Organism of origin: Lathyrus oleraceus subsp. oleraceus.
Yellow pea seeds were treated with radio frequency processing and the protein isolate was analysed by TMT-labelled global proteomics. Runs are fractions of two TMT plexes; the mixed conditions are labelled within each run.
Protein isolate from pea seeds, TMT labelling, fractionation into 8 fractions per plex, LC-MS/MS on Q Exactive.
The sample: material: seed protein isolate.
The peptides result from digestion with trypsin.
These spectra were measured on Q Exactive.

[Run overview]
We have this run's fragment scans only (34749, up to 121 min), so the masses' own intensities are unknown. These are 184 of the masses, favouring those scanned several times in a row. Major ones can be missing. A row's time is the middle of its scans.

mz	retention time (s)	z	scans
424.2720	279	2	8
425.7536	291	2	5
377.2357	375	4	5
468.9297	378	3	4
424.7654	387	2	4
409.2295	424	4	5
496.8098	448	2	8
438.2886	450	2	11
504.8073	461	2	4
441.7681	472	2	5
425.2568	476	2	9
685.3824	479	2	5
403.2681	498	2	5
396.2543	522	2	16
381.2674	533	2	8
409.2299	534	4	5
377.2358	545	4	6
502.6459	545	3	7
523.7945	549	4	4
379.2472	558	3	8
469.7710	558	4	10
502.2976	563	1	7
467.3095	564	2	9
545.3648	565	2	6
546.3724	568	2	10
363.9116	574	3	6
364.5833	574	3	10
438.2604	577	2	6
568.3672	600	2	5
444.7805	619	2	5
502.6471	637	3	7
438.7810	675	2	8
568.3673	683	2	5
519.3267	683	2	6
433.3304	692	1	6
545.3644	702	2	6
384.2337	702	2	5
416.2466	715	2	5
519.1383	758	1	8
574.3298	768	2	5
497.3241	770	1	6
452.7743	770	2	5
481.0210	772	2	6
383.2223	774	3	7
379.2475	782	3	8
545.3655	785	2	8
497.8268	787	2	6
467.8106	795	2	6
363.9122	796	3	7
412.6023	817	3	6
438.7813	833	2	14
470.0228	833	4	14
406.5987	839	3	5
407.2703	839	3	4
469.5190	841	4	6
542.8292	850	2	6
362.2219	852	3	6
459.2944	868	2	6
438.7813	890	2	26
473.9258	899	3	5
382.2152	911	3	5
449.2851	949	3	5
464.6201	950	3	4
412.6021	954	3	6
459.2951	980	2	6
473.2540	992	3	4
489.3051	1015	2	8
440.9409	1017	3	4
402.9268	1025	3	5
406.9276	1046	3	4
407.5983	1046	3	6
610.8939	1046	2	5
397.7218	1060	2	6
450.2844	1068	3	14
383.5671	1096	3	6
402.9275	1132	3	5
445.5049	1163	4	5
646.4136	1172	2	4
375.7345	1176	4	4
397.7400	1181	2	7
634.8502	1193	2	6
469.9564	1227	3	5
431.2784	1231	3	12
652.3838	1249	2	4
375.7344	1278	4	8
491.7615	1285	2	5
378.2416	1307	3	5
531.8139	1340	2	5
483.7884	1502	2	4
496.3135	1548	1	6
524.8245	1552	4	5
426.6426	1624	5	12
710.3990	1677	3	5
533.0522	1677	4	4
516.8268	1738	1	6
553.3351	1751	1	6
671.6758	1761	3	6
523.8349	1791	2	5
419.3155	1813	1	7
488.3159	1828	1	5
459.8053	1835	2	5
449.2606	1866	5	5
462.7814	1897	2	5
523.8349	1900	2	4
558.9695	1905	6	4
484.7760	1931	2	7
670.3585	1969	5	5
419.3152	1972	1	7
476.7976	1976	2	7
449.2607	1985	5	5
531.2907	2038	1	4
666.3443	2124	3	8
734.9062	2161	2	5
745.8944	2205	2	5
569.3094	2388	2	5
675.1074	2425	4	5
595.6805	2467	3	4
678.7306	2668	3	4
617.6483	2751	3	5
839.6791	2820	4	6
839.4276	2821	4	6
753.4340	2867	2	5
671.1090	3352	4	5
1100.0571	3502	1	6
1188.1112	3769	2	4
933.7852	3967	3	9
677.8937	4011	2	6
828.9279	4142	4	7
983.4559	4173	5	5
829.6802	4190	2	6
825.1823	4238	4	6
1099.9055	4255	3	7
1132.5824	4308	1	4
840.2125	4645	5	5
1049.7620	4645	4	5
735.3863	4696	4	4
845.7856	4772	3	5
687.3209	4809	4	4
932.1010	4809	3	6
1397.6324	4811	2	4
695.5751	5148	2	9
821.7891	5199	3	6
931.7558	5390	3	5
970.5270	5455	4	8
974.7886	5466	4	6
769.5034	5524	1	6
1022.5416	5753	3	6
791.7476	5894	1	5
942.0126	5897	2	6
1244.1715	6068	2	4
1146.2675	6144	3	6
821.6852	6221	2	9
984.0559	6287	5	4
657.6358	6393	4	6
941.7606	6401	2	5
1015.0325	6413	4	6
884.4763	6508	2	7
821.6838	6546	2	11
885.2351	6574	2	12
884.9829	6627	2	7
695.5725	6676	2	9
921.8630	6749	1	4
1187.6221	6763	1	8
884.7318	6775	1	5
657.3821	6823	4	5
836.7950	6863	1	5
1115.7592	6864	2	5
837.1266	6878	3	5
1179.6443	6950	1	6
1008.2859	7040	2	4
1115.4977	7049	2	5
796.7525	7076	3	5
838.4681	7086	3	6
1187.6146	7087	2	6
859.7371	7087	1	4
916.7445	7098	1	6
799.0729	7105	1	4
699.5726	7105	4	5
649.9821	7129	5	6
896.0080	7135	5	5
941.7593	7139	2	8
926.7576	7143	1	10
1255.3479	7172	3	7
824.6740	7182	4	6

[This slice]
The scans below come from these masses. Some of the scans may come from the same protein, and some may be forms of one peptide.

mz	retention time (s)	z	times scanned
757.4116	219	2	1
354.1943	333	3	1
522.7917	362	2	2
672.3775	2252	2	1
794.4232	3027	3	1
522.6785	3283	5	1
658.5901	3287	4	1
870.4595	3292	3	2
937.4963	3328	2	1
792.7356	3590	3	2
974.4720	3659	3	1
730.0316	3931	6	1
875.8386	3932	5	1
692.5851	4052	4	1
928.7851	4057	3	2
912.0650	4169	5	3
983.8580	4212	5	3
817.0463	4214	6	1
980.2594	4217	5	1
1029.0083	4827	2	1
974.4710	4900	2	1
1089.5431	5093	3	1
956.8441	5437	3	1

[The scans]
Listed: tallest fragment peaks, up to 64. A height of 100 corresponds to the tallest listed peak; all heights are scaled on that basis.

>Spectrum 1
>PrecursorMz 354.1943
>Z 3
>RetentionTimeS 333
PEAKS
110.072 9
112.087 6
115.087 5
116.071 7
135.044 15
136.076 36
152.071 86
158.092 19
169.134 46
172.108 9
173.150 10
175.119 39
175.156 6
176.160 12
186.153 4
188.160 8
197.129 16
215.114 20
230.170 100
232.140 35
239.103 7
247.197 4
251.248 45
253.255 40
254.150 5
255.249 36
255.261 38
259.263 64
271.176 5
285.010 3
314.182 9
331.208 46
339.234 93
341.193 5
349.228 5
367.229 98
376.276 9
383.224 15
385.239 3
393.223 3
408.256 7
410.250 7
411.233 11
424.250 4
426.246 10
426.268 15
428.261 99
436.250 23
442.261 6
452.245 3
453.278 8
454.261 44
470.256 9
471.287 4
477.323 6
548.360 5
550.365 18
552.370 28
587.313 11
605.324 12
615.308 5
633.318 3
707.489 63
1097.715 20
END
Putative peptide: unassigned

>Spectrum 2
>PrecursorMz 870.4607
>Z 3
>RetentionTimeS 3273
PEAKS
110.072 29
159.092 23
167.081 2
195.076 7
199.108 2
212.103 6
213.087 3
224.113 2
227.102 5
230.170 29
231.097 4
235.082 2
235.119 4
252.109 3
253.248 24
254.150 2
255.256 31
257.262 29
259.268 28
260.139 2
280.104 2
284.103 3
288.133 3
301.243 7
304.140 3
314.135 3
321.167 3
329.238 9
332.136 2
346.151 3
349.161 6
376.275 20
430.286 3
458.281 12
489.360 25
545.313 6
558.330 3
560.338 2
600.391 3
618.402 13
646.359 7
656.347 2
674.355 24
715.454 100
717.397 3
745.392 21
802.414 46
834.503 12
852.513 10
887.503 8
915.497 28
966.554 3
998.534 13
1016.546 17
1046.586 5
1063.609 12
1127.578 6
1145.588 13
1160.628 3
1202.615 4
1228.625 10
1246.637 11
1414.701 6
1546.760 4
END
Putative peptide: (+229.16)-VESEAGLTETWNPNHPELK(+229.16)
Posterior probability: 99%
Competing matches: -
From: Legumin J (LEGJ, P05692)
Peak assignments: y1 (376.275), y2 (489.360), y3 (618.402), y4 (715.454), y5 (852.513), y6 (966.554), y7 (1063.609), b1 (329.238), b2 (458.281), b3 (545.313), b4 (674.355), b5 (745.392), b6 (802.414), b7 (915.497), b8 (1016.546), b9 (1145.588), b10 (1246.637), b12 (1546.760), y3-H2O (600.391), y5-H2O (834.503), y7-NH3 (1046.586), y8-NH3 (1160.628), b4-H2O (656.347), b8-H2O (998.534), b9-H2O (1127.578), b10-H2O (1228.625), b11-H2O (1414.701), a1 (301.243), a2 (430.286), a4 (646.359), a5 (717.397), a7 (887.503), internal PE-CO (199.108), internal NP (212.103), internal TE-H2O (213.087), internal NH-CO (224.113), internal PE (227.102), internal TE (231.097), internal HP (235.119), internal NH (252.109), internal TW-CO (260.139), internal TW (288.133), internal PNH (349.161), Imm-H (110.072), Imm-W (159.092), tag ion (230.170)

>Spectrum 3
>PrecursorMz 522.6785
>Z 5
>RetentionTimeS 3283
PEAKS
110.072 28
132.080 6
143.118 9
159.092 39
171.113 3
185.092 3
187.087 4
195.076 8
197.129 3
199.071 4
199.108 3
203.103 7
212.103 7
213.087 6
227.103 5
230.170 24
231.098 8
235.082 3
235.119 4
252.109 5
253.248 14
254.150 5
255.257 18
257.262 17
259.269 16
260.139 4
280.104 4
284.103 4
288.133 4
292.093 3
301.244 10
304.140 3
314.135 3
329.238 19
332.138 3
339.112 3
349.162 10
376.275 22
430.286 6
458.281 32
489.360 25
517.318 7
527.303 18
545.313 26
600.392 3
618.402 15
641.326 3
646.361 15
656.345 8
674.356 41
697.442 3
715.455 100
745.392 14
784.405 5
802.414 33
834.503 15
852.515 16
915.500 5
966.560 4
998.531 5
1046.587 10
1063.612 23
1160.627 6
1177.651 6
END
Same neutral mass as scan 2, in a different charge state and at about the same time. Recurring here: that scan's b7, y1, y2, y3, y4, y5, y6 and y7.
Putative peptide: (+229.16)-VESEAGLTETWNPNHPELK(+229.16)
Posterior probability: 99%
Competing matches: -
From: Legumin J (LEGJ, P05692)
Peak assignments: y1 (376.275), y2 (489.360), y3 (618.402), y4 (715.455), y5 (852.515), y6 (966.560), y7 (1063.612), y8 (1177.651), b1 (329.238), b2 (458.281), b3 (545.313), b4 (674.356), b5 (745.392), b6 (802.414), b7 (915.500), y3-H2O (600.392), y4-H2O (697.442), y5-H2O (834.503), y7-NH3 (1046.587), y8-NH3 (1160.627), b3-H2O (527.303), b4-H2O (656.345), b6-H2O (784.405), b8-H2O (998.531), a1 (301.244), a2 (430.286), a3 (517.318), a4 (646.361), internal GL-CO (143.118), internal GL (171.113), internal PE-CO (199.108), internal TE-CO (203.103), internal NP (212.103), internal TE-H2O (213.087), internal PE (227.103), internal TE (231.098), internal HP (235.119), internal NH (252.109), internal TW-CO (260.139), internal TW (288.133), internal PNH (349.162), Imm-H (110.072), Imm-W (159.092), tag ion (230.170)

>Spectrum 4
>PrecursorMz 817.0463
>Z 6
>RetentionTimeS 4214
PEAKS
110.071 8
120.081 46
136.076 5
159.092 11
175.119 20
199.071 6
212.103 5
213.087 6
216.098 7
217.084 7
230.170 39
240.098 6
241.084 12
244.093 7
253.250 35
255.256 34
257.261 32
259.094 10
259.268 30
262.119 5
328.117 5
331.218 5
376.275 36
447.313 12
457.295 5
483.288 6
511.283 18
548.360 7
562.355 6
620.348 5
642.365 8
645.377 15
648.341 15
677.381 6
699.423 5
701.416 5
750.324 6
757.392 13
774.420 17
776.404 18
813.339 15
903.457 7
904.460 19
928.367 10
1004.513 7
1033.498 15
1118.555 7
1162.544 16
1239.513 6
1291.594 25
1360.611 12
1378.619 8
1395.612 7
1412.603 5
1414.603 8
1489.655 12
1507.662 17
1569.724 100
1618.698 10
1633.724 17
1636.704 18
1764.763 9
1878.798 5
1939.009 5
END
Putative peptide: (+229.16)-SGHHQQEEESEEQNEGNSVLSGFSSEFLAQTFNTEED(-18.01)TAK(+229.16)
Posterior probability: 85%
Competing matches: -
From: Legumin J (LEGJ, P05692)
Peak assignments: y1 (376.275), y2 (447.313), y3 (548.360), y4 (645.377), y5 (774.420), y6 (903.457), y7 (1004.513), y8 (1118.555), b3 (511.283), b4 (648.341), b5 (776.404), b6 (904.460), b7 (1033.498), b8 (1162.544), b9 (1291.594), b10 (1378.619), b11 (1507.662), b12 (1636.704), b13 (1764.763), b14 (1878.798), y5-NH3 (757.392), b10-H2O (1360.611), b11-H2O (1489.655), b12-H2O (1618.698), a3 (483.288), a4 (620.348), internal D(-18.01)T (199.071), internal NT (216.098), internal EE-H2O (241.084), internal NE (244.093), internal EE (259.094), internal FN (262.119), Imm-H (110.071), Imm-F (120.081), tag ion (230.170)

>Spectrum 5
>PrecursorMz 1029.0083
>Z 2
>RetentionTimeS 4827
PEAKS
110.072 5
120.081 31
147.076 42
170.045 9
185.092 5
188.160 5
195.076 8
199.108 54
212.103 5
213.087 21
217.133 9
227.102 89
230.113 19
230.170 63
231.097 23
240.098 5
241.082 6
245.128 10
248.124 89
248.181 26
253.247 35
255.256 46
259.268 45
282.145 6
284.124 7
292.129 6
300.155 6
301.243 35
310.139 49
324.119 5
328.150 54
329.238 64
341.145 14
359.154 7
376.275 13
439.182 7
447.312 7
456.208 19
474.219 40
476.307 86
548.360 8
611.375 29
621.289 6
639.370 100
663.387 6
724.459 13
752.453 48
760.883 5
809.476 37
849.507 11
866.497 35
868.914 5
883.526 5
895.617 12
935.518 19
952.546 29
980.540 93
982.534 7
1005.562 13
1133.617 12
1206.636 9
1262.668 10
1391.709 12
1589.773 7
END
Putative peptide: (+229.16)-VFYLGGNPETEFPETQ
Posterior probability: 99%
Competing matches: -
From: Legumin J (LEGJ, P05692) (or a close relative)
Peak assignments: y1 (147.076), y2 (248.124), y4 (474.219), y5 (621.289), b1 (329.238), b2 (476.307), b3 (639.370), b4 (752.453), b5 (809.476), b6 (866.497), b7 (980.540), b9 (1206.636), y2-H2O (230.113), y2-NH3 (231.097), y3-H2O (359.154), y4-H2O (456.208), a1 (301.243), a3 (611.375), a4 (724.459), a7 (952.546), internal PE-CO (199.108), internal NP (212.103), internal FP-CO (217.133), internal PE (227.102), internal FP (245.128), internal PET-H2O (310.139), internal PET (328.150), internal NPE (341.145), Imm-F (120.081), tag ion (230.170)

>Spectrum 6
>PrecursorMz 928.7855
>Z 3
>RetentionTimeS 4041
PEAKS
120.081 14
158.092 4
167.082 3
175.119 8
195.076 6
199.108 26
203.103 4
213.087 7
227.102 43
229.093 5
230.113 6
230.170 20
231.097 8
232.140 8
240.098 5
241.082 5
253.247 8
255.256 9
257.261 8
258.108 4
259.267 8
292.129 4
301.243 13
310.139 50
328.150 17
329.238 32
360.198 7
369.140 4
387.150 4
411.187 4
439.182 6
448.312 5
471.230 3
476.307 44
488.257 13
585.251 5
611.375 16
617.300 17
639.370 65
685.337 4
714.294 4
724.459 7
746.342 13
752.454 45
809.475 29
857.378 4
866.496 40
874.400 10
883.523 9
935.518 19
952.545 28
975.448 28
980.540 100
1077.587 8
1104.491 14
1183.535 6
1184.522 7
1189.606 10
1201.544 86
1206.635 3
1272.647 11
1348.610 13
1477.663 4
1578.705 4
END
Compared with scan 5, the neutral mass is about 727.33 Da heavier. Recurring here: that scan's b1, b2, b3, b4, b5, b6, b7 and b9. Shifted by that mass: scan 5's y1 to 874.400 (y7 here), y2 to 975.448 (y8 here), y4 to 1201.544 (y10 here), y5 to 1348.610 (y11 here).
Putative peptide: (+229.16)-VFYLGGNPETEFPETQEEQQGR
Posterior probability: 99%
Competing matches: -
From: Legumin J (LEGJ, P05692) (or a close relative)
Peak assignments: y1 (175.119), y2 (232.140), y3 (360.198), y4 (488.257), y5 (617.300), y6 (746.342), y7 (874.400), y8 (975.448), y9 (1104.491), y10 (1201.544), y11 (1348.610), y12 (1477.663), y13 (1578.705), b1 (329.238), b2 (476.307), b3 (639.370), b4 (752.454), b5 (809.475), b6 (866.496), b7 (980.540), b8 (1077.587), b9 (1206.635), y1-NH3 (158.092), y4-NH3 (471.230), y7-NH3 (857.378), y10-H2O (1183.535), y10-NH3 (1184.522), b9-NH3 (1189.606), a1 (301.243), a2 (448.312), a3 (611.375), a4 (724.459), a7 (952.545), internal PE-CO (199.108), internal ET-CO (203.103), internal ET-H2O (213.087), internal PE (227.102), internal GGN (229.093), internal TQ (230.113), internal ET (231.097), internal QE-H2O (240.098), internal QE (258.108), internal PET-H2O (310.139), internal PET (328.150), internal QEE-H2O (369.140), internal QEE (387.150), internal PETQE (585.251), internal PETQEE (714.294), Imm-F (120.081), tag ion (230.170)

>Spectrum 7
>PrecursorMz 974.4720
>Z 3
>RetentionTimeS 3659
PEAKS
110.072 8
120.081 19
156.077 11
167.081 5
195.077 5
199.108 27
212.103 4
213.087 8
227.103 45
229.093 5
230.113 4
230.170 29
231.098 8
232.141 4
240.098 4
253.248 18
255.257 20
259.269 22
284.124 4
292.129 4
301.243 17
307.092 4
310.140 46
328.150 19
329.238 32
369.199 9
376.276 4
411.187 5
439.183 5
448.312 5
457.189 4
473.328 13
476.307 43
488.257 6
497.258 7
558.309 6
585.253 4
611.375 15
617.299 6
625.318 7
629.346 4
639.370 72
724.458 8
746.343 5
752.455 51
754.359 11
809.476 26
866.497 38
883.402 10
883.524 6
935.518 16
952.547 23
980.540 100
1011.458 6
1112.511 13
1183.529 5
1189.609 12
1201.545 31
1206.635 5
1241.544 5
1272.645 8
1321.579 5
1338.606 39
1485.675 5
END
Compared with scan 6, this peptide measures about 137.06 Da heavier. Recurring here: that scan's b1, b2, b3, b4, b5, b6, b7 and b9. Shifted by that mass: that scan's y2 to 369.199 (y3 here), y3 to 497.258 (y4 here), y4 to 625.318 (y5 here), y5 to 754.359 (y6 here), y6 to 883.402 (y7 here).
Putative peptide: (+229.16)-VFYLGGNPETEFPETQEEQQGRH
Posterior probability: 99%
Competing matches: -
From: Legumin J (LEGJ, P05692) (or a close relative)
Peak assignments: y1 (156.077), y3 (369.199), y4 (497.258), y5 (625.318), y6 (754.359), y7 (883.402), y8 (1011.458), y9 (1112.511), y10 (1241.544), y11 (1338.606), y12 (1485.675), b1 (329.238), b2 (476.307), b3 (639.370), b4 (752.455), b5 (809.476), b6 (866.497), b7 (980.540), b9 (1206.635), y11-NH3 (1321.579), b9-NH3 (1189.609), a1 (301.243), a2 (448.312), a3 (611.375), a4 (724.458), a7 (952.547), internal PE-CO (199.108), internal NP (212.103), internal ET-H2O (213.087), internal PE (227.103), internal GGN (229.093), internal TQ (230.113), internal ET (231.098), internal PET-H2O (310.140), internal PET (328.150), internal PETE (457.189), internal PETQE (585.253), Imm-H (110.072), Imm-F (120.081), tag ion (230.170)

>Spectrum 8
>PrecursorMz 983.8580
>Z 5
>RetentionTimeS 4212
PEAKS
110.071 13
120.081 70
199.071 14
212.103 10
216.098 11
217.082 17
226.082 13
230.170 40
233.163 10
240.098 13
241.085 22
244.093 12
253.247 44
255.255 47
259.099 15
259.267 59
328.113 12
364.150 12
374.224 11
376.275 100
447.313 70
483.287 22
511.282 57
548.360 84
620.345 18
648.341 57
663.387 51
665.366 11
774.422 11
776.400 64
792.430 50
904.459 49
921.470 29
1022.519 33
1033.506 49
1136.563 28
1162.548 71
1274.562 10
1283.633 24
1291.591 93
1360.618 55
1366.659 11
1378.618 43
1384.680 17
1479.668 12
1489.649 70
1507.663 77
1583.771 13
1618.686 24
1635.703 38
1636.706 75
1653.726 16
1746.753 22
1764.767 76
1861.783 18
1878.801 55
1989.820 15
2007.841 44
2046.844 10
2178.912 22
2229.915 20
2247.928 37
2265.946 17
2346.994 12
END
Against scan 4, the neutral mass is about 18.02 Da heavier. Shared peaks include scan 4's b10, b11, b12, b13, b14, y1, y2 and y3. Moved by the same mass: scan 4's y4 to 663.387, y5 to 792.430, y6 to 921.470, y7 to 1022.519, y8 to 1136.563.
Putative peptide: (+229.16)-SGHHQQEEESEEQNEGNSVLSGFSSEFLAQTFNTEEDTAK(+229.16)
Posterior probability: 99%
Competing matches: -
From: Legumin J (LEGJ, P05692)
Peak assignments: y1 (376.275), y2 (447.313), y3 (548.360), y4 (663.387), y5 (792.430), y6 (921.470), y7 (1022.519), y8 (1136.563), y9 (1283.633), y10 (1384.680), y12 (1583.771), b2 (374.224), b3 (511.282), b4 (648.341), b5 (776.400), b6 (904.459), b7 (1033.506), b8 (1162.548), b9 (1291.591), b10 (1378.618), b11 (1507.663), b12 (1636.706), b13 (1764.767), b14 (1878.801), b15 (2007.841), b17 (2178.912), b18 (2265.946), y5-H2O (774.422), y10-H2O (1366.659), b9-NH3 (1274.562), b10-H2O (1360.618), b11-H2O (1489.649), b12-H2O (1618.686), b13-H2O (1746.753), b14-NH3 (1861.783), b15-H2O (1989.820), b16-H2O (2046.844), b18-H2O (2247.928), b19-H2O (2346.994), a3 (483.287), a4 (620.345), a11 (1479.668), internal ES-H2O (199.071), internal NT (216.098), internal ES (217.082), internal NE-H2O (226.082), internal NE (244.093), internal SEF (364.150), Imm-H (110.071), Imm-F (120.081), tag ion (230.170)

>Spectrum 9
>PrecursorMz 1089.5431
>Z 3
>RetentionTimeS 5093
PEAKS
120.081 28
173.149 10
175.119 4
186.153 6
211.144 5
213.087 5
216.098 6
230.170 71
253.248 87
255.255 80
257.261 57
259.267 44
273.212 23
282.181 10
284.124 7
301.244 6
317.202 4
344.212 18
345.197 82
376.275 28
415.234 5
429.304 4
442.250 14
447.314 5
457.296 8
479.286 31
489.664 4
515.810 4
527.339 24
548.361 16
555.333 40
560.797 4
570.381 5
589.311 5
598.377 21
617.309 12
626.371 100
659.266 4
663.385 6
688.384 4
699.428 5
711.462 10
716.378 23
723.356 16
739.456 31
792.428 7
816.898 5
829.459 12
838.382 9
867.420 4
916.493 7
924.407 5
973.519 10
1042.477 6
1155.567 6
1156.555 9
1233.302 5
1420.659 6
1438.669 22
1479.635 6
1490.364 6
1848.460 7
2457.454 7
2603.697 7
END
Against scan 8, the neutral mass is about 1648.65 Da lighter. Recurring here: that scan's y1, y2, y3, y4 and y5. Moved by the same mass: that scan's b18 to 617.309 (b4 here).
Putative peptide: (+229.16)-EGNSVLSGFSSEFLAQTFNTEEDTAK(+229.16)
Posterior probability: 90%
Competing matches: -
From: Legumin J (LEGJ, P05692)
Peak assignments: y1 (376.275), y2 (447.314), y3 (548.361), y4 (663.385), y5 (792.428), b4 (617.309), b5 (716.378), b6 (829.459), b7 (916.493), b8 (973.519), y2-H2O (429.304), a4 (589.311), a5 (688.384), Imm-F (120.081), tag ion (230.170)

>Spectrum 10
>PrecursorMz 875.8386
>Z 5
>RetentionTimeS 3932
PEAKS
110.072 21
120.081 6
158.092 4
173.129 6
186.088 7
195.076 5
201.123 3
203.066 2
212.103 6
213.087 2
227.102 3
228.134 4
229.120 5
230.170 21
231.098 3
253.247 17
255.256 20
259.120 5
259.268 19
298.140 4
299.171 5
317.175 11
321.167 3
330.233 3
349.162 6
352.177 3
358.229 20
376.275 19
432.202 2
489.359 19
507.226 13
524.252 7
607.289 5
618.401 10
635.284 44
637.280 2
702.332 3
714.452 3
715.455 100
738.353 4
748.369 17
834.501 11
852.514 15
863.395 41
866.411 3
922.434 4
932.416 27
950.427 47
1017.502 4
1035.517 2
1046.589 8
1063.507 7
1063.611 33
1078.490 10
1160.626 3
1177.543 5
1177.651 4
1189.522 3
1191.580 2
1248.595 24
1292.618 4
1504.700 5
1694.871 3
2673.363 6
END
Compared with scan 2, the neutral mass is about 1765.80 Da heavier. Shared peaks include scan 2's y1, y2, y3, y4, y5 and y7.
Putative peptide: [+229.1629]-QC[+45.9877]QLDSINALEPDHRVESEAGLTETWNPNHPELK[+229.1629]
Posterior probability: 90%
Competing matches: -
From: Legumin J (LEGJ, P05692)
Peak assignments: y1 (376.275), y2 (489.359), y3 (618.401), y4 (715.455), y5 (852.514), y7 (1063.611), y8 (1177.651), y12 (1694.871), y21 (2673.363), b1 (358.229), b2 (507.226), b3 (635.284), b4 (748.369), b5 (863.395), b6 (950.427), b7 (1063.507), b9 (1248.595), y5-H2O (834.501), y7-NH3 (1046.589), y8-NH3 (1160.626), b6-H2O (932.416), a1 (330.233), a3 (607.289), a6 (922.434), a7 (1035.517), internal NA-CO (158.092), internal SI-CO (173.129), internal NA (186.088), internal SI (201.123), internal DS (203.066), internal NP (212.103), internal PD (213.087), internal EP (227.102), internal IN (228.134), internal LD (229.120), internal TE (231.098), internal INA (299.171), internal PNH (349.162), Imm-H (110.072), tag ion (230.170)

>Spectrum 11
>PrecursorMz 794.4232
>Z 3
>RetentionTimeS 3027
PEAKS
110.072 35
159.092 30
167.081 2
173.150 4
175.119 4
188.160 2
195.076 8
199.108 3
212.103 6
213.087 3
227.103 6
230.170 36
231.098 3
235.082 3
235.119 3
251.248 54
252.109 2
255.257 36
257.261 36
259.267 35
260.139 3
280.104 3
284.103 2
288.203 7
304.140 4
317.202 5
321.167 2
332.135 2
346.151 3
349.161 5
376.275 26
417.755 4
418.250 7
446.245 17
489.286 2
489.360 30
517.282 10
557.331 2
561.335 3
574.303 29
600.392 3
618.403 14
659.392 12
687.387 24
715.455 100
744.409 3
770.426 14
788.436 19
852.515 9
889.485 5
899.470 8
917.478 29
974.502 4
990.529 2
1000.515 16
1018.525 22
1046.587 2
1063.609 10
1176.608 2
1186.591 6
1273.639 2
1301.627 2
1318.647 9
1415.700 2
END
Against scan 3, the neutral mass is about 228.11 Da lighter. Shared peaks include that scan's y1, y2, y3, y4, y5 and y7. Moved by the same mass: scan 3's b3 to 317.202 (b1 here), b4 to 446.245 (b2 here), b5 to 517.282 (b3 here), b6 to 574.303 (b4 here), b7 to 687.387 (b5 here).
Putative peptide: (+229.16)-SEAGLTETWNPNHPELK(+229.16)
Posterior probability: 99%
Competing matches: -
From: Legumin J (LEGJ, P05692)
Peak assignments: y1 (376.275), y2 (489.360), y3 (618.403), y4 (715.455), y5 (852.515), y7 (1063.609), b1 (317.202), b2 (446.245), b3 (517.282), b4 (574.303), b5 (687.387), b6 (788.436), b7 (917.478), b8 (1018.525), b10 (1318.647), b11 (1415.700), y3-H2O (600.392), y5-H2O(2+) (417.755), y7-NH3 (1046.587), b6-H2O (770.426), b7-H2O (899.470), b8-H2O (1000.515), b9-H2O (1186.591), b10-NH3 (1301.627), a2 (418.250), a3 (489.286), a5 (659.392), a7 (889.485), a8 (990.529), internal PE-CO (199.108), internal NP (212.103), internal TE-H2O (213.087), internal PE (227.103), internal TE (231.098), internal HP (235.119), internal NH (252.109), internal PNH (349.161), Imm-H (110.072), Imm-W (159.092), tag ion (230.170)

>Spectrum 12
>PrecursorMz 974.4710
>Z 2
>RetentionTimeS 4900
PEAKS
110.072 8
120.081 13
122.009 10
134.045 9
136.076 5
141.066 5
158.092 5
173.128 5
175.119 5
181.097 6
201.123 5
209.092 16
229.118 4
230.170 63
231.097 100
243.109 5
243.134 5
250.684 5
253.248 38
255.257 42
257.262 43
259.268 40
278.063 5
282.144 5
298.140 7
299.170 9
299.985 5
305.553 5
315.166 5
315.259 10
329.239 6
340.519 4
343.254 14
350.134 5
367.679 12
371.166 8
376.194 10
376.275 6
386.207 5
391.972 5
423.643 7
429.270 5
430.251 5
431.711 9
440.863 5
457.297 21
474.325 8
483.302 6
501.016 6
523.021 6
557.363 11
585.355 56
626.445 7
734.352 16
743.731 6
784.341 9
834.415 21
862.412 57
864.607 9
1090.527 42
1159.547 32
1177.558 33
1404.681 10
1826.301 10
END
Putative peptide: [+229.1629]-LNQC[+45.9877]QLDSINALEPD
Posterior probability: 90%
Competing matches: -
From: Legumin J (LEGJ, P05692)
Peak assignments: y1 (134.045), y2 (231.097), b1 (343.254), b2 (457.297), b3 (585.355), b4 (734.352), b5 (862.412), b7 (1090.527), b8 (1177.558), b10 (1404.681), b8-H2O (1159.547), a1 (315.259), a3 (557.363), a5 (834.415), internal SI-CO (173.128), internal SI (201.123), internal LD (229.118), internal NQ (243.109), internal LE (243.134), internal QC[+45.9877] (278.063), internal INA (299.170), internal SIN (315.166), internal SINA (386.207), tag ion (230.170)

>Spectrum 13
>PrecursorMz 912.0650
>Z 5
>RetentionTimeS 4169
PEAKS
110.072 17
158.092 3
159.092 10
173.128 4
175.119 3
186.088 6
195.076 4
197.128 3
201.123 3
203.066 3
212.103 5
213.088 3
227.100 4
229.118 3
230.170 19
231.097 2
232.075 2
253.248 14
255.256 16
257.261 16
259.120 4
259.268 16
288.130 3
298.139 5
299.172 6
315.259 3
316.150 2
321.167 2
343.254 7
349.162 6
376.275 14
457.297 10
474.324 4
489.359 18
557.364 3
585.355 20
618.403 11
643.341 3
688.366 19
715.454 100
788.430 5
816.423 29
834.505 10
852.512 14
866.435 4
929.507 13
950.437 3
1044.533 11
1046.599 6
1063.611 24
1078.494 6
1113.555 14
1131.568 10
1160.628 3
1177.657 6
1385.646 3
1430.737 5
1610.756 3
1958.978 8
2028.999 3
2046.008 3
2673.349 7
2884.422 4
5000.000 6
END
Relative to scan 2, this peptide measures about 1946.93 Da heavier. Shared peaks include that scan's y1, y2, y3, y4, y5 and y7.
Putative peptide: [+229.1629]-LNQCQLDSINALEPDHRVESEAGLTETWNPNHPELK[+229.1629]
Posterior probability: 90%
Competing matches: -
From: Legumin J (LEGJ, P05692)
Peak assignments: y1 (376.275), y2 (489.359), y3 (618.403), y4 (715.454), y5 (852.512), y7 (1063.611), y8 (1177.657), y21 (2673.349), b1 (343.254), b2 (457.297), b3 (585.355), b4 (688.366), b5 (816.423), b6 (929.507), b7 (1044.533), b8 (1131.568), y5-H2O (834.505), y8-NH3 (1160.628), b8-H2O (1113.555), a1 (315.259), a3 (557.364), a5 (788.430), internal NA-CO (158.092), internal SI-CO (173.128), internal NA (186.088), internal SI (201.123), internal DS (203.066), internal NP (212.103), internal PD (213.088), internal EP (227.100), internal LD (229.118), internal TE (231.097), internal QC (232.075), internal LDS-H2O (298.139), internal INA (299.172), internal LDS (316.150), internal PNH (349.162), Imm-H (110.072), Imm-W (159.092), tag ion (230.170)

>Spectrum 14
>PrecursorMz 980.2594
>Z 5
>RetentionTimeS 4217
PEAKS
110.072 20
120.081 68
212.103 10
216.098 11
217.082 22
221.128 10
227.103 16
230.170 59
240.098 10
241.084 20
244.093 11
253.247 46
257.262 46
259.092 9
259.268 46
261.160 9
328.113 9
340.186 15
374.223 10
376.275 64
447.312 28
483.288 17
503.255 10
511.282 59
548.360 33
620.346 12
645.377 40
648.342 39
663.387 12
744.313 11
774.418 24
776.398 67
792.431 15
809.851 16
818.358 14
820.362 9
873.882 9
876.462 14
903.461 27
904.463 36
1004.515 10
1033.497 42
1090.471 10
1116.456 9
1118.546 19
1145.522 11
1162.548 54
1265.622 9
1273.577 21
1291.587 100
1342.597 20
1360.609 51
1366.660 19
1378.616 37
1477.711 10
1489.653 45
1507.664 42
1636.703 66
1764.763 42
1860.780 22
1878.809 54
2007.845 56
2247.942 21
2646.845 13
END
The same neutral mass and time as scan 4, whose b14, y2, y3, y4, y5, y6, y7 and y8 are here too. So it is probably the same peptide, although on its own this scan gives no match.
Putative peptide: no confident match

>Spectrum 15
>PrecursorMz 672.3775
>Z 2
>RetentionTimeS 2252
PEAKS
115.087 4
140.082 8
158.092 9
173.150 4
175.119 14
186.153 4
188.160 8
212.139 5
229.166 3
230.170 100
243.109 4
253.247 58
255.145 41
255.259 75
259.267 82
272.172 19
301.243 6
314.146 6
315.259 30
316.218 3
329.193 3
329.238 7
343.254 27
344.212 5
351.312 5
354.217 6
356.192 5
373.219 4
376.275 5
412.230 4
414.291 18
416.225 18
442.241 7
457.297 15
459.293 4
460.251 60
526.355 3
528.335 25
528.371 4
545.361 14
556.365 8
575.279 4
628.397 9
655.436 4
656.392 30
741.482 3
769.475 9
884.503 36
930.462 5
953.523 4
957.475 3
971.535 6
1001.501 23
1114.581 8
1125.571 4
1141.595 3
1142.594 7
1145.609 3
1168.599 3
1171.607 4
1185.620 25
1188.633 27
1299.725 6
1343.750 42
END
Putative peptide: (+229.16)-IANQLDSTPR
Posterior probability: 99%
Competing matches: -
From: Legumin J (LEGJ, P05692) (or a close relative)
Peak assignments: y1 (175.119), y2 (272.172), y3 (373.219), y4 (460.251), y5 (575.279), y8 (930.462), y9 (1001.501), b1 (343.254), b2 (414.291), b3 (528.335), b4 (656.392), b5 (769.475), b6 (884.503), b7 (971.535), y1-NH3 (158.092), y2-NH3 (255.145), y3-NH3 (356.192), y4-H2O (442.241), b7-H2O (953.523), a1 (315.259), a4 (628.397), a5 (741.482), parent (1343.750), internal ANQ (314.146), tag ion (230.170)

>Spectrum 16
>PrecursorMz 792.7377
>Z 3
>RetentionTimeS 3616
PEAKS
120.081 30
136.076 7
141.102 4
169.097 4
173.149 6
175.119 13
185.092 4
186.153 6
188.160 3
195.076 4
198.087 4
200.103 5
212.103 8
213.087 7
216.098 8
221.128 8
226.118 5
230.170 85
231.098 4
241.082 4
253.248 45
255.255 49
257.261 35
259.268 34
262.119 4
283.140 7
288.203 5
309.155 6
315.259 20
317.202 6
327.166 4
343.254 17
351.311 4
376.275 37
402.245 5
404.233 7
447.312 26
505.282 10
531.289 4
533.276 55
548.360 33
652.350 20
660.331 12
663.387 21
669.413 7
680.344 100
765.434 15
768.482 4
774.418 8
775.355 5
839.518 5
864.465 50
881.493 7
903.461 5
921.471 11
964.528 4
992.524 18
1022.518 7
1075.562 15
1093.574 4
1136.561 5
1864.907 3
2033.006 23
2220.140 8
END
Compared with scan 9, this peptide measures about 890.42 Da lighter. Recurring here: scan 9's y1, y2, y3 and y4.
Putative peptide: (+229.16)-SSEFLAQTFNTEEDTAK(+229.16)
Posterior probability: 99%
Competing matches: -
From: Legumin J (LEGJ, P05692) (or a close relative)
Peak assignments: y1 (376.275), y2 (447.312), y3 (548.360), y4 (663.387), y6 (921.471), y7 (1022.518), y8 (1136.561), b1 (317.202), b2 (404.233), b3 (533.276), b4 (680.344), b6 (864.465), b7 (992.524), b8 (1093.574), y5-H2O (774.418), y6-H2O (903.461), b8-H2O (1075.562), a3 (505.282), a4 (652.350), a7 (964.528), internal NT-H2O (198.087), internal AQ (200.103), internal TE-H2O (213.087), internal NT (216.098), internal TE (231.098), internal FN (262.119), Imm-F (120.081), tag ion (230.170)

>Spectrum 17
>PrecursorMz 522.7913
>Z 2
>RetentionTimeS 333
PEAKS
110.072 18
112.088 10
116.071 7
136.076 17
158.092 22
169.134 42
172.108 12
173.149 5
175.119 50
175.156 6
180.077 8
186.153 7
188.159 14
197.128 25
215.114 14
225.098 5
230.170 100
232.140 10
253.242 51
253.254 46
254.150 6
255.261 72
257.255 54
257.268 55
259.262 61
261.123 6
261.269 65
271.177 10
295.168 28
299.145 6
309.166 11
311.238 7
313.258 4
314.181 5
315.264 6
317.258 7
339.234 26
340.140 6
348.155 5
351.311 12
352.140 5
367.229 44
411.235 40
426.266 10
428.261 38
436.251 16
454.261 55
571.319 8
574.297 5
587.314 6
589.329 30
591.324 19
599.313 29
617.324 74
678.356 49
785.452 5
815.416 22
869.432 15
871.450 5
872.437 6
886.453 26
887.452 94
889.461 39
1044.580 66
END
Putative peptide: (+229.16)-HSYPVGR
Posterior probability: 99%
Competing matches: -
From: Legumin J (LEGJ, P05692) (or a close relative)
Peak assignments: y1 (175.119), y2 (232.140), y4 (428.261), y5 (591.324), y6 (678.356), b1 (367.229), b2 (454.261), b3 (617.324), y1-NH3 (158.092), y2-NH3 (215.114), y3-NH3 (314.181), y4-NH3 (411.235), y5-NH3 (574.297), b2-H2O (436.251), b3-H2O (599.313), a1 (339.234), a2 (426.266), a3 (589.329), parent (1044.580), internal PVG (254.150), internal SYP (348.155), Imm-H (110.072), Imm-R-NH3 (112.088), Imm-Y (136.076), tag ion (230.170)

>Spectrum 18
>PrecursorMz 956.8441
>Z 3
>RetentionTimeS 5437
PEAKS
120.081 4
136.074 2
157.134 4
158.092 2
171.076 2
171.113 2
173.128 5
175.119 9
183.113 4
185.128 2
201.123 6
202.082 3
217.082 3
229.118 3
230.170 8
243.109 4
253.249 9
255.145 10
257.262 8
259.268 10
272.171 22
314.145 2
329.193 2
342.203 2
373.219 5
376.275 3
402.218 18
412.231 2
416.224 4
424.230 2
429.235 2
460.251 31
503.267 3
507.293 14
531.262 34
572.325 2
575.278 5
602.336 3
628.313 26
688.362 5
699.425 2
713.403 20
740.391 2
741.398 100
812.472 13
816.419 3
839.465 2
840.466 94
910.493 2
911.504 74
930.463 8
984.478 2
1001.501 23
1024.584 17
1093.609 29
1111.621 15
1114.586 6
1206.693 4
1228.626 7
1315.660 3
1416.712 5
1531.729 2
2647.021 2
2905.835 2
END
Relative to scan 15, this peptide measures about 1524.77 Da heavier. Shared peaks include scan 15's y1, y2, y3, y4, y5, y8 and y9.
Putative peptide: (+229.16)-GDEPLVAISLLDTSNIANQLDSTPR
Posterior probability: 99%
Competing matches: -
From: Legumin J (LEGJ, P05692) (or a close relative)
Peak assignments: y1 (175.119), y2 (272.171), y3 (373.219), y4 (460.251), y5 (575.278), y6 (688.362), y7 (816.419), y8 (930.463), y9 (1001.501), y10 (1114.586), y11 (1228.626), y12 (1315.660), y13 (1416.712), y14 (1531.729), b2 (402.218), b3 (531.262), b4 (628.313), b5 (741.398), b6 (840.466), b7 (911.504), b8 (1024.584), b9 (1111.621), y1-NH3 (158.092), y2-NH3 (255.145), y9-NH3 (984.478), b9-H2O (1093.609), b10-H2O (1206.693), a3 (503.267), a5 (713.403), a6 (812.472), internal AI-CO (157.134), internal VA (171.113), internal IS-CO (173.128), internal IS-H2O (183.113), internal AI (185.128), internal IS (201.123), internal SN (202.082), internal DT (217.082), internal LD (229.118), internal NQ (243.109), internal ANQ (314.145), internal LLD (342.203), internal SLLD (429.235), tag ion (230.170)

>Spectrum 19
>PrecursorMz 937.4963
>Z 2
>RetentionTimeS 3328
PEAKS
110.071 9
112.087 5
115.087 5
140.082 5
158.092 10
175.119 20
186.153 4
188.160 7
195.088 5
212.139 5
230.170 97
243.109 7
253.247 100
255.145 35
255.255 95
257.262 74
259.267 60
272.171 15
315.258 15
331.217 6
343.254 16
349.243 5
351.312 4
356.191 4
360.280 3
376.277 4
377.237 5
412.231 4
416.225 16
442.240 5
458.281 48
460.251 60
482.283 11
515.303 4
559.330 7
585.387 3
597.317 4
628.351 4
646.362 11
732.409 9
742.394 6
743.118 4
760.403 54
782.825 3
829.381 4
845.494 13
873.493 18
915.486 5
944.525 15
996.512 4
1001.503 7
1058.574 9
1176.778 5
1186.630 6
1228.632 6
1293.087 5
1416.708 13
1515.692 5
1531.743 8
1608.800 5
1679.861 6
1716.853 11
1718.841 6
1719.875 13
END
Relative to scan 15, this peptide measures about 530.24 Da heavier. The peaks in common include scan 15's b1, y1, y2, y4 and y9. Shifted by that mass: that scan's b2 to 944.525 (b7 here), b3 to 1058.574 (b8 here), b4 to 1186.630 (b9 here).
Putative peptide: (+229.16)-LDTSNIANQLDSTPR
Posterior probability: 99%
Competing matches: -
From: Legumin J (LEGJ, P05692) (or a close relative)
Peak assignments: y1 (175.119), y2 (272.171), y4 (460.251), y9 (1001.503), y11 (1228.632), y13 (1416.708), y14 (1531.743), b1 (343.254), b2 (458.281), b3 (559.330), b4 (646.362), b5 (760.403), b6 (873.493), b7 (944.525), b8 (1058.574), b9 (1186.630), y1-NH3 (158.092), y2-NH3 (255.145), y3-NH3 (356.191), y4-H2O (442.240), b4-H2O (628.351), b5-H2O (742.394), a1 (315.258), a5 (732.409), a6 (845.494), Imm-R-NH3 (112.087), tag ion (230.170)

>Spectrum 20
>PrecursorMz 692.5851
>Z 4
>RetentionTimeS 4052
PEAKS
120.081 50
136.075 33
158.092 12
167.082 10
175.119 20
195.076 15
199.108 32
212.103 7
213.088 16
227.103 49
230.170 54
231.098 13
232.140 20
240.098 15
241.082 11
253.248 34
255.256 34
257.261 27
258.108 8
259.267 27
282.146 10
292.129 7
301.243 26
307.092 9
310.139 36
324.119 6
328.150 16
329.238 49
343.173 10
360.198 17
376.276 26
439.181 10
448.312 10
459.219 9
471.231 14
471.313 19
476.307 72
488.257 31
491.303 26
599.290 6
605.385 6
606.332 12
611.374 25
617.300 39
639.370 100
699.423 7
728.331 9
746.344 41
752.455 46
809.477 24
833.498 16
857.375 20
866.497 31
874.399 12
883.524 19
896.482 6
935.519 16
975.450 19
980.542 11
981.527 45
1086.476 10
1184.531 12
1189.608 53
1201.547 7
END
Putative peptide: (+229.16)-VFYLGGN(-17.03)PETEFPETQEEQQGR
Posterior probability: 40%
Competing matches: -
From: Legumin J (LEGJ, P05692) (or a close relative), if the peptide is right
Peak assignments: y1 (175.119), y2 (232.140), y3 (360.198), y4 (488.257), y5 (617.300), y6 (746.344), y7 (874.399), y8 (975.450), y10 (1201.547), b1 (329.238), b2 (476.307), b3 (639.370), b4 (752.455), b5 (809.477), b6 (866.497), b9 (1189.608), y1-NH3 (158.092), y3-NH3 (343.173), y4-NH3 (471.231), y5-H2O (599.290), y6-H2O (728.331), y7-NH3 (857.375), y9-H2O (1086.476), a1 (301.243), a2 (448.312), a3 (611.374), internal N(-17.03)P-CO (167.082), internal N(-17.03)P (195.076), internal PE-CO (199.108), internal ET-H2O (213.088), internal PE (227.103), internal ET (231.098), internal QE-H2O (240.098), internal QE (258.108), internal PET-H2O (310.139), internal N(-17.03)PE (324.119), internal PET (328.150), Imm-F (120.081), Imm-Y (136.075), tag ion (230.170)

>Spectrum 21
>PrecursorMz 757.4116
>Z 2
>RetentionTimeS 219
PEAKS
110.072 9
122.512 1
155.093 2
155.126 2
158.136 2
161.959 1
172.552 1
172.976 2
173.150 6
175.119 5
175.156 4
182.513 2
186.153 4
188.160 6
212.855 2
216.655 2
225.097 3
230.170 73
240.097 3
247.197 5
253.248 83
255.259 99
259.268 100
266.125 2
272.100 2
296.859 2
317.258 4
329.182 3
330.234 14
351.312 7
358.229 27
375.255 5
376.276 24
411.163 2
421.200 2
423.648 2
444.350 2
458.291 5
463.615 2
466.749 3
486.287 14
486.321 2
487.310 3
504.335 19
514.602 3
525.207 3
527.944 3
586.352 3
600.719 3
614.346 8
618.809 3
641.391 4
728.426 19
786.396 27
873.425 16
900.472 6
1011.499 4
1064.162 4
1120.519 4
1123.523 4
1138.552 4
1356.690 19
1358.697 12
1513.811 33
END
Putative peptide: (+229.16)-QQQGDSHQK(+229.16)
Posterior probability: 99%
Competing matches: -
From: Legumin J (LEGJ, P05692)
Peak assignments: y1 (376.276), y2 (504.335), y3 (641.391), y4 (728.426), y6 (900.472), b1 (358.229), b2 (486.287), b3 (614.346), b5 (786.396), b6 (873.425), b8 (1138.552), y2-H2O (486.321), y2-NH3 (487.310), y7-NH3 (1011.499), a1 (330.234), a2 (458.291), a3 (586.352), parent (1513.811), Imm-H (110.072), tag ion (230.170)

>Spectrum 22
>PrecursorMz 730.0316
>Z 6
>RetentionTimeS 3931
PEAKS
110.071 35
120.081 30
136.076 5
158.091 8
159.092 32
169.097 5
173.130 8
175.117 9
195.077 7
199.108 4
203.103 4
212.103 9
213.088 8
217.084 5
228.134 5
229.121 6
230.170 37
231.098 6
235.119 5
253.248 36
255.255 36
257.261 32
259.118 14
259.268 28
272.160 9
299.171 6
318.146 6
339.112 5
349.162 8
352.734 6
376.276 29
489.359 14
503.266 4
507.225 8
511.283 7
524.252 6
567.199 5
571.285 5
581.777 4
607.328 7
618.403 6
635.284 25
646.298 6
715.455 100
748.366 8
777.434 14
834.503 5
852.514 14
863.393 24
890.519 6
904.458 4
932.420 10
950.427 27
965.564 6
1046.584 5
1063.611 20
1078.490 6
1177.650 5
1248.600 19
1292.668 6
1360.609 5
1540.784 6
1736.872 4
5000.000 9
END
Same neutral mass as scan 10, at another charge and at about the same time. The peaks in common include scan 10's b9, y1, y2, y3, y4, y5, y7 and y8.
Putative peptide: [+229.1629]-QC[+45.9877]QLDSINALEPDHRVESEAGLTETWNPNHPELK[+229.1629]
Posterior probability: 90%
Competing matches: -
From: Legumin J (LEGJ, P05692)
Peak assignments: y1 (376.276), y2 (489.359), y3 (618.403), y4 (715.455), y5 (852.514), y7 (1063.611), y8 (1177.650), b2 (507.225), b3 (635.284), b4 (748.366), b5 (863.393), b6 (950.427), b9 (1248.600), y5-H2O (834.503), y7-NH3 (1046.584), b6-H2O (932.420), internal TE-CO (203.103), internal NP (212.103), internal PD (213.088), internal IN (228.134), internal LD (229.121), internal TE (231.098), internal HP (235.119), internal GLT (272.160), internal INA (299.171), internal PNH (349.162), Imm-H (110.071), Imm-W (159.092), tag ion (230.170)

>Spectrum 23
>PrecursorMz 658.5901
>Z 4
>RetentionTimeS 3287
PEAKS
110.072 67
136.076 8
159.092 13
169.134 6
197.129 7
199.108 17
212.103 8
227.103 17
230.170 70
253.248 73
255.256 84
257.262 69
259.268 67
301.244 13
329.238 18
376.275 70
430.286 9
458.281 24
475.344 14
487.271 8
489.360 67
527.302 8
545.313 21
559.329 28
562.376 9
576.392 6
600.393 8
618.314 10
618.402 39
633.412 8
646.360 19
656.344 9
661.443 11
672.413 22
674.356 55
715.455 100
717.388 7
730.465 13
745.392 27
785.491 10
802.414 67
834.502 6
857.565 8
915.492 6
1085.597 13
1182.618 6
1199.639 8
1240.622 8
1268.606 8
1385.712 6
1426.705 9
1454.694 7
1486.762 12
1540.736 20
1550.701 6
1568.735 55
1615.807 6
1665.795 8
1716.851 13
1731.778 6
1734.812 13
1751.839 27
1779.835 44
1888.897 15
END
Against scan 2, this peptide measures about 21.97 Da heavier. The peaks in common include that scan's b4, b5, b6, b7, y1, y2, y3 and y4. Moved by the same mass: that scan's b10 to 1268.606, b12 to 1568.735.
Putative peptide: (+229.16)-VESEAGLTETWNPNHPELK(+229.16) + a sodium ion in place of a proton (+21.982 Da) (site open)
Posterior probability: 90%
Competing matches: -
From: Legumin J (LEGJ, P05692)
Peak assignments: y1 (376.275), y2 (489.360), y3 (618.402), y4 (715.455), y11 (1615.807), y12 (1716.851), b1 (329.238), b2 (458.281), b3 (545.313), b4 (674.356), b5 (745.392), b6 (802.414), b7 (915.492), b10 (1268.606), b11 (1454.694), b12 (1568.735), b13 (1665.795), b14 (1779.835), y3-H2O (600.393), y5-H2O (834.502), b3-H2O (527.302), b4-H2O (656.344), a1 (301.244), a2 (430.286), a4 (646.360), a10 (1240.622), a11 (1426.705), a12 (1540.736), a14 (1751.839), internal PE-CO (199.108), internal NP (212.103), internal PE (227.103), Imm-H (110.072), Imm-W (159.092), tag ion (230.170)

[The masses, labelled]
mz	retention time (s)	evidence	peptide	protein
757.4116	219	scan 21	(+229.16)-QQQGDSHQK(+229.16)	LEGJ
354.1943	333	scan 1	no label	-
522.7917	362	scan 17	(+229.16)-HSYPVGR	LEGJ (or a close relative)
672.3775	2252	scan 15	(+229.16)-IANQLDSTPR	LEGJ (or a close relative)
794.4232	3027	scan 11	(+229.16)-SEAGLTETWNPNHPELK(+229.16)	LEGJ
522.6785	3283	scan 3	(+229.16)-VESEAGLTETWNPNHPELK(+229.16)	LEGJ
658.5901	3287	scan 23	(+229.16)-VESEAGLTETWNPNHPELK(+229.16) and a sodium ion in place of a proton (+21.982 Da), position not fixed by the fragments	LEGJ
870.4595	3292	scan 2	(+229.16)-VESEAGLTETWNPNHPELK(+229.16)	LEGJ
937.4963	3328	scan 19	(+229.16)-LDTSNIANQLDSTPR	LEGJ (or a close relative)
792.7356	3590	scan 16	(+229.16)-SSEFLAQTFNTEEDTAK(+229.16)	LEGJ (or a close relative)
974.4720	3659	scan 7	(+229.16)-VFYLGGNPETEFPETQEEQQGRH	LEGJ (or a close relative)
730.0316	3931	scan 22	[+229.1629]-QC[+45.9877]QLDSINALEPDHRVESEAGLTETWNPNHPELK[+229.1629]	LEGJ
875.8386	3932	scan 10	[+229.1629]-QC[+45.9877]QLDSINALEPDHRVESEAGLTETWNPNHPELK[+229.1629]	LEGJ
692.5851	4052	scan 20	(+229.16)-VFYLGGN(-17.03)PETEFPETQEEQQGR (only a guess)	LEGJ (or a close relative), if the peptide is right
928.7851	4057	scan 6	(+229.16)-VFYLGGNPETEFPETQEEQQGR	LEGJ (or a close relative)
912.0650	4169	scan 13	[+229.1629]-LNQCQLDSINALEPDHRVESEAGLTETWNPNHPELK[+229.1629]	LEGJ
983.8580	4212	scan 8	(+229.16)-SGHHQQEEESEEQNEGNSVLSGFSSEFLAQTFNTEEDTAK(+229.16)	LEGJ
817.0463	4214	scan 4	(+229.16)-SGHHQQEEESEEQNEGNSVLSGFSSEFLAQTFNTEED(-18.01)TAK(+229.16)	LEGJ
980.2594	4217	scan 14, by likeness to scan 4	(+229.16)-SGHHQQEEESEEQNEGNSVLSGFSSEFLAQTFNTEED(-18.01)TAK(+229.16)	LEGJ
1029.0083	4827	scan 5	(+229.16)-VFYLGGNPETEFPETQ	LEGJ (or a close relative)
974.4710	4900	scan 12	[+229.1629]-LNQC[+45.9877]QLDSINALEPD	LEGJ
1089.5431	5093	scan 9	(+229.16)-EGNSVLSGFSSEFLAQTFNTEEDTAK(+229.16)	LEGJ
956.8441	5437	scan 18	(+229.16)-GDEPLVAISLLDTSNIANQLDSTPR	LEGJ (or a close relative)

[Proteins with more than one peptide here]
- Scans 2, 3, 4, 5, 6, 7, 8, 9, 10, 11, 12, 13, 15, 16, 17, 18, 19, 21, 22 and 23: 16 peptides of Legumin J (LEGJ, P05692). These scans cover residues 30-65, 127-135, 159-206, 210-216 and 218-257 of its 503 residues. 8 of the peptides could also come from a close relative. Scan 20 may belong here too.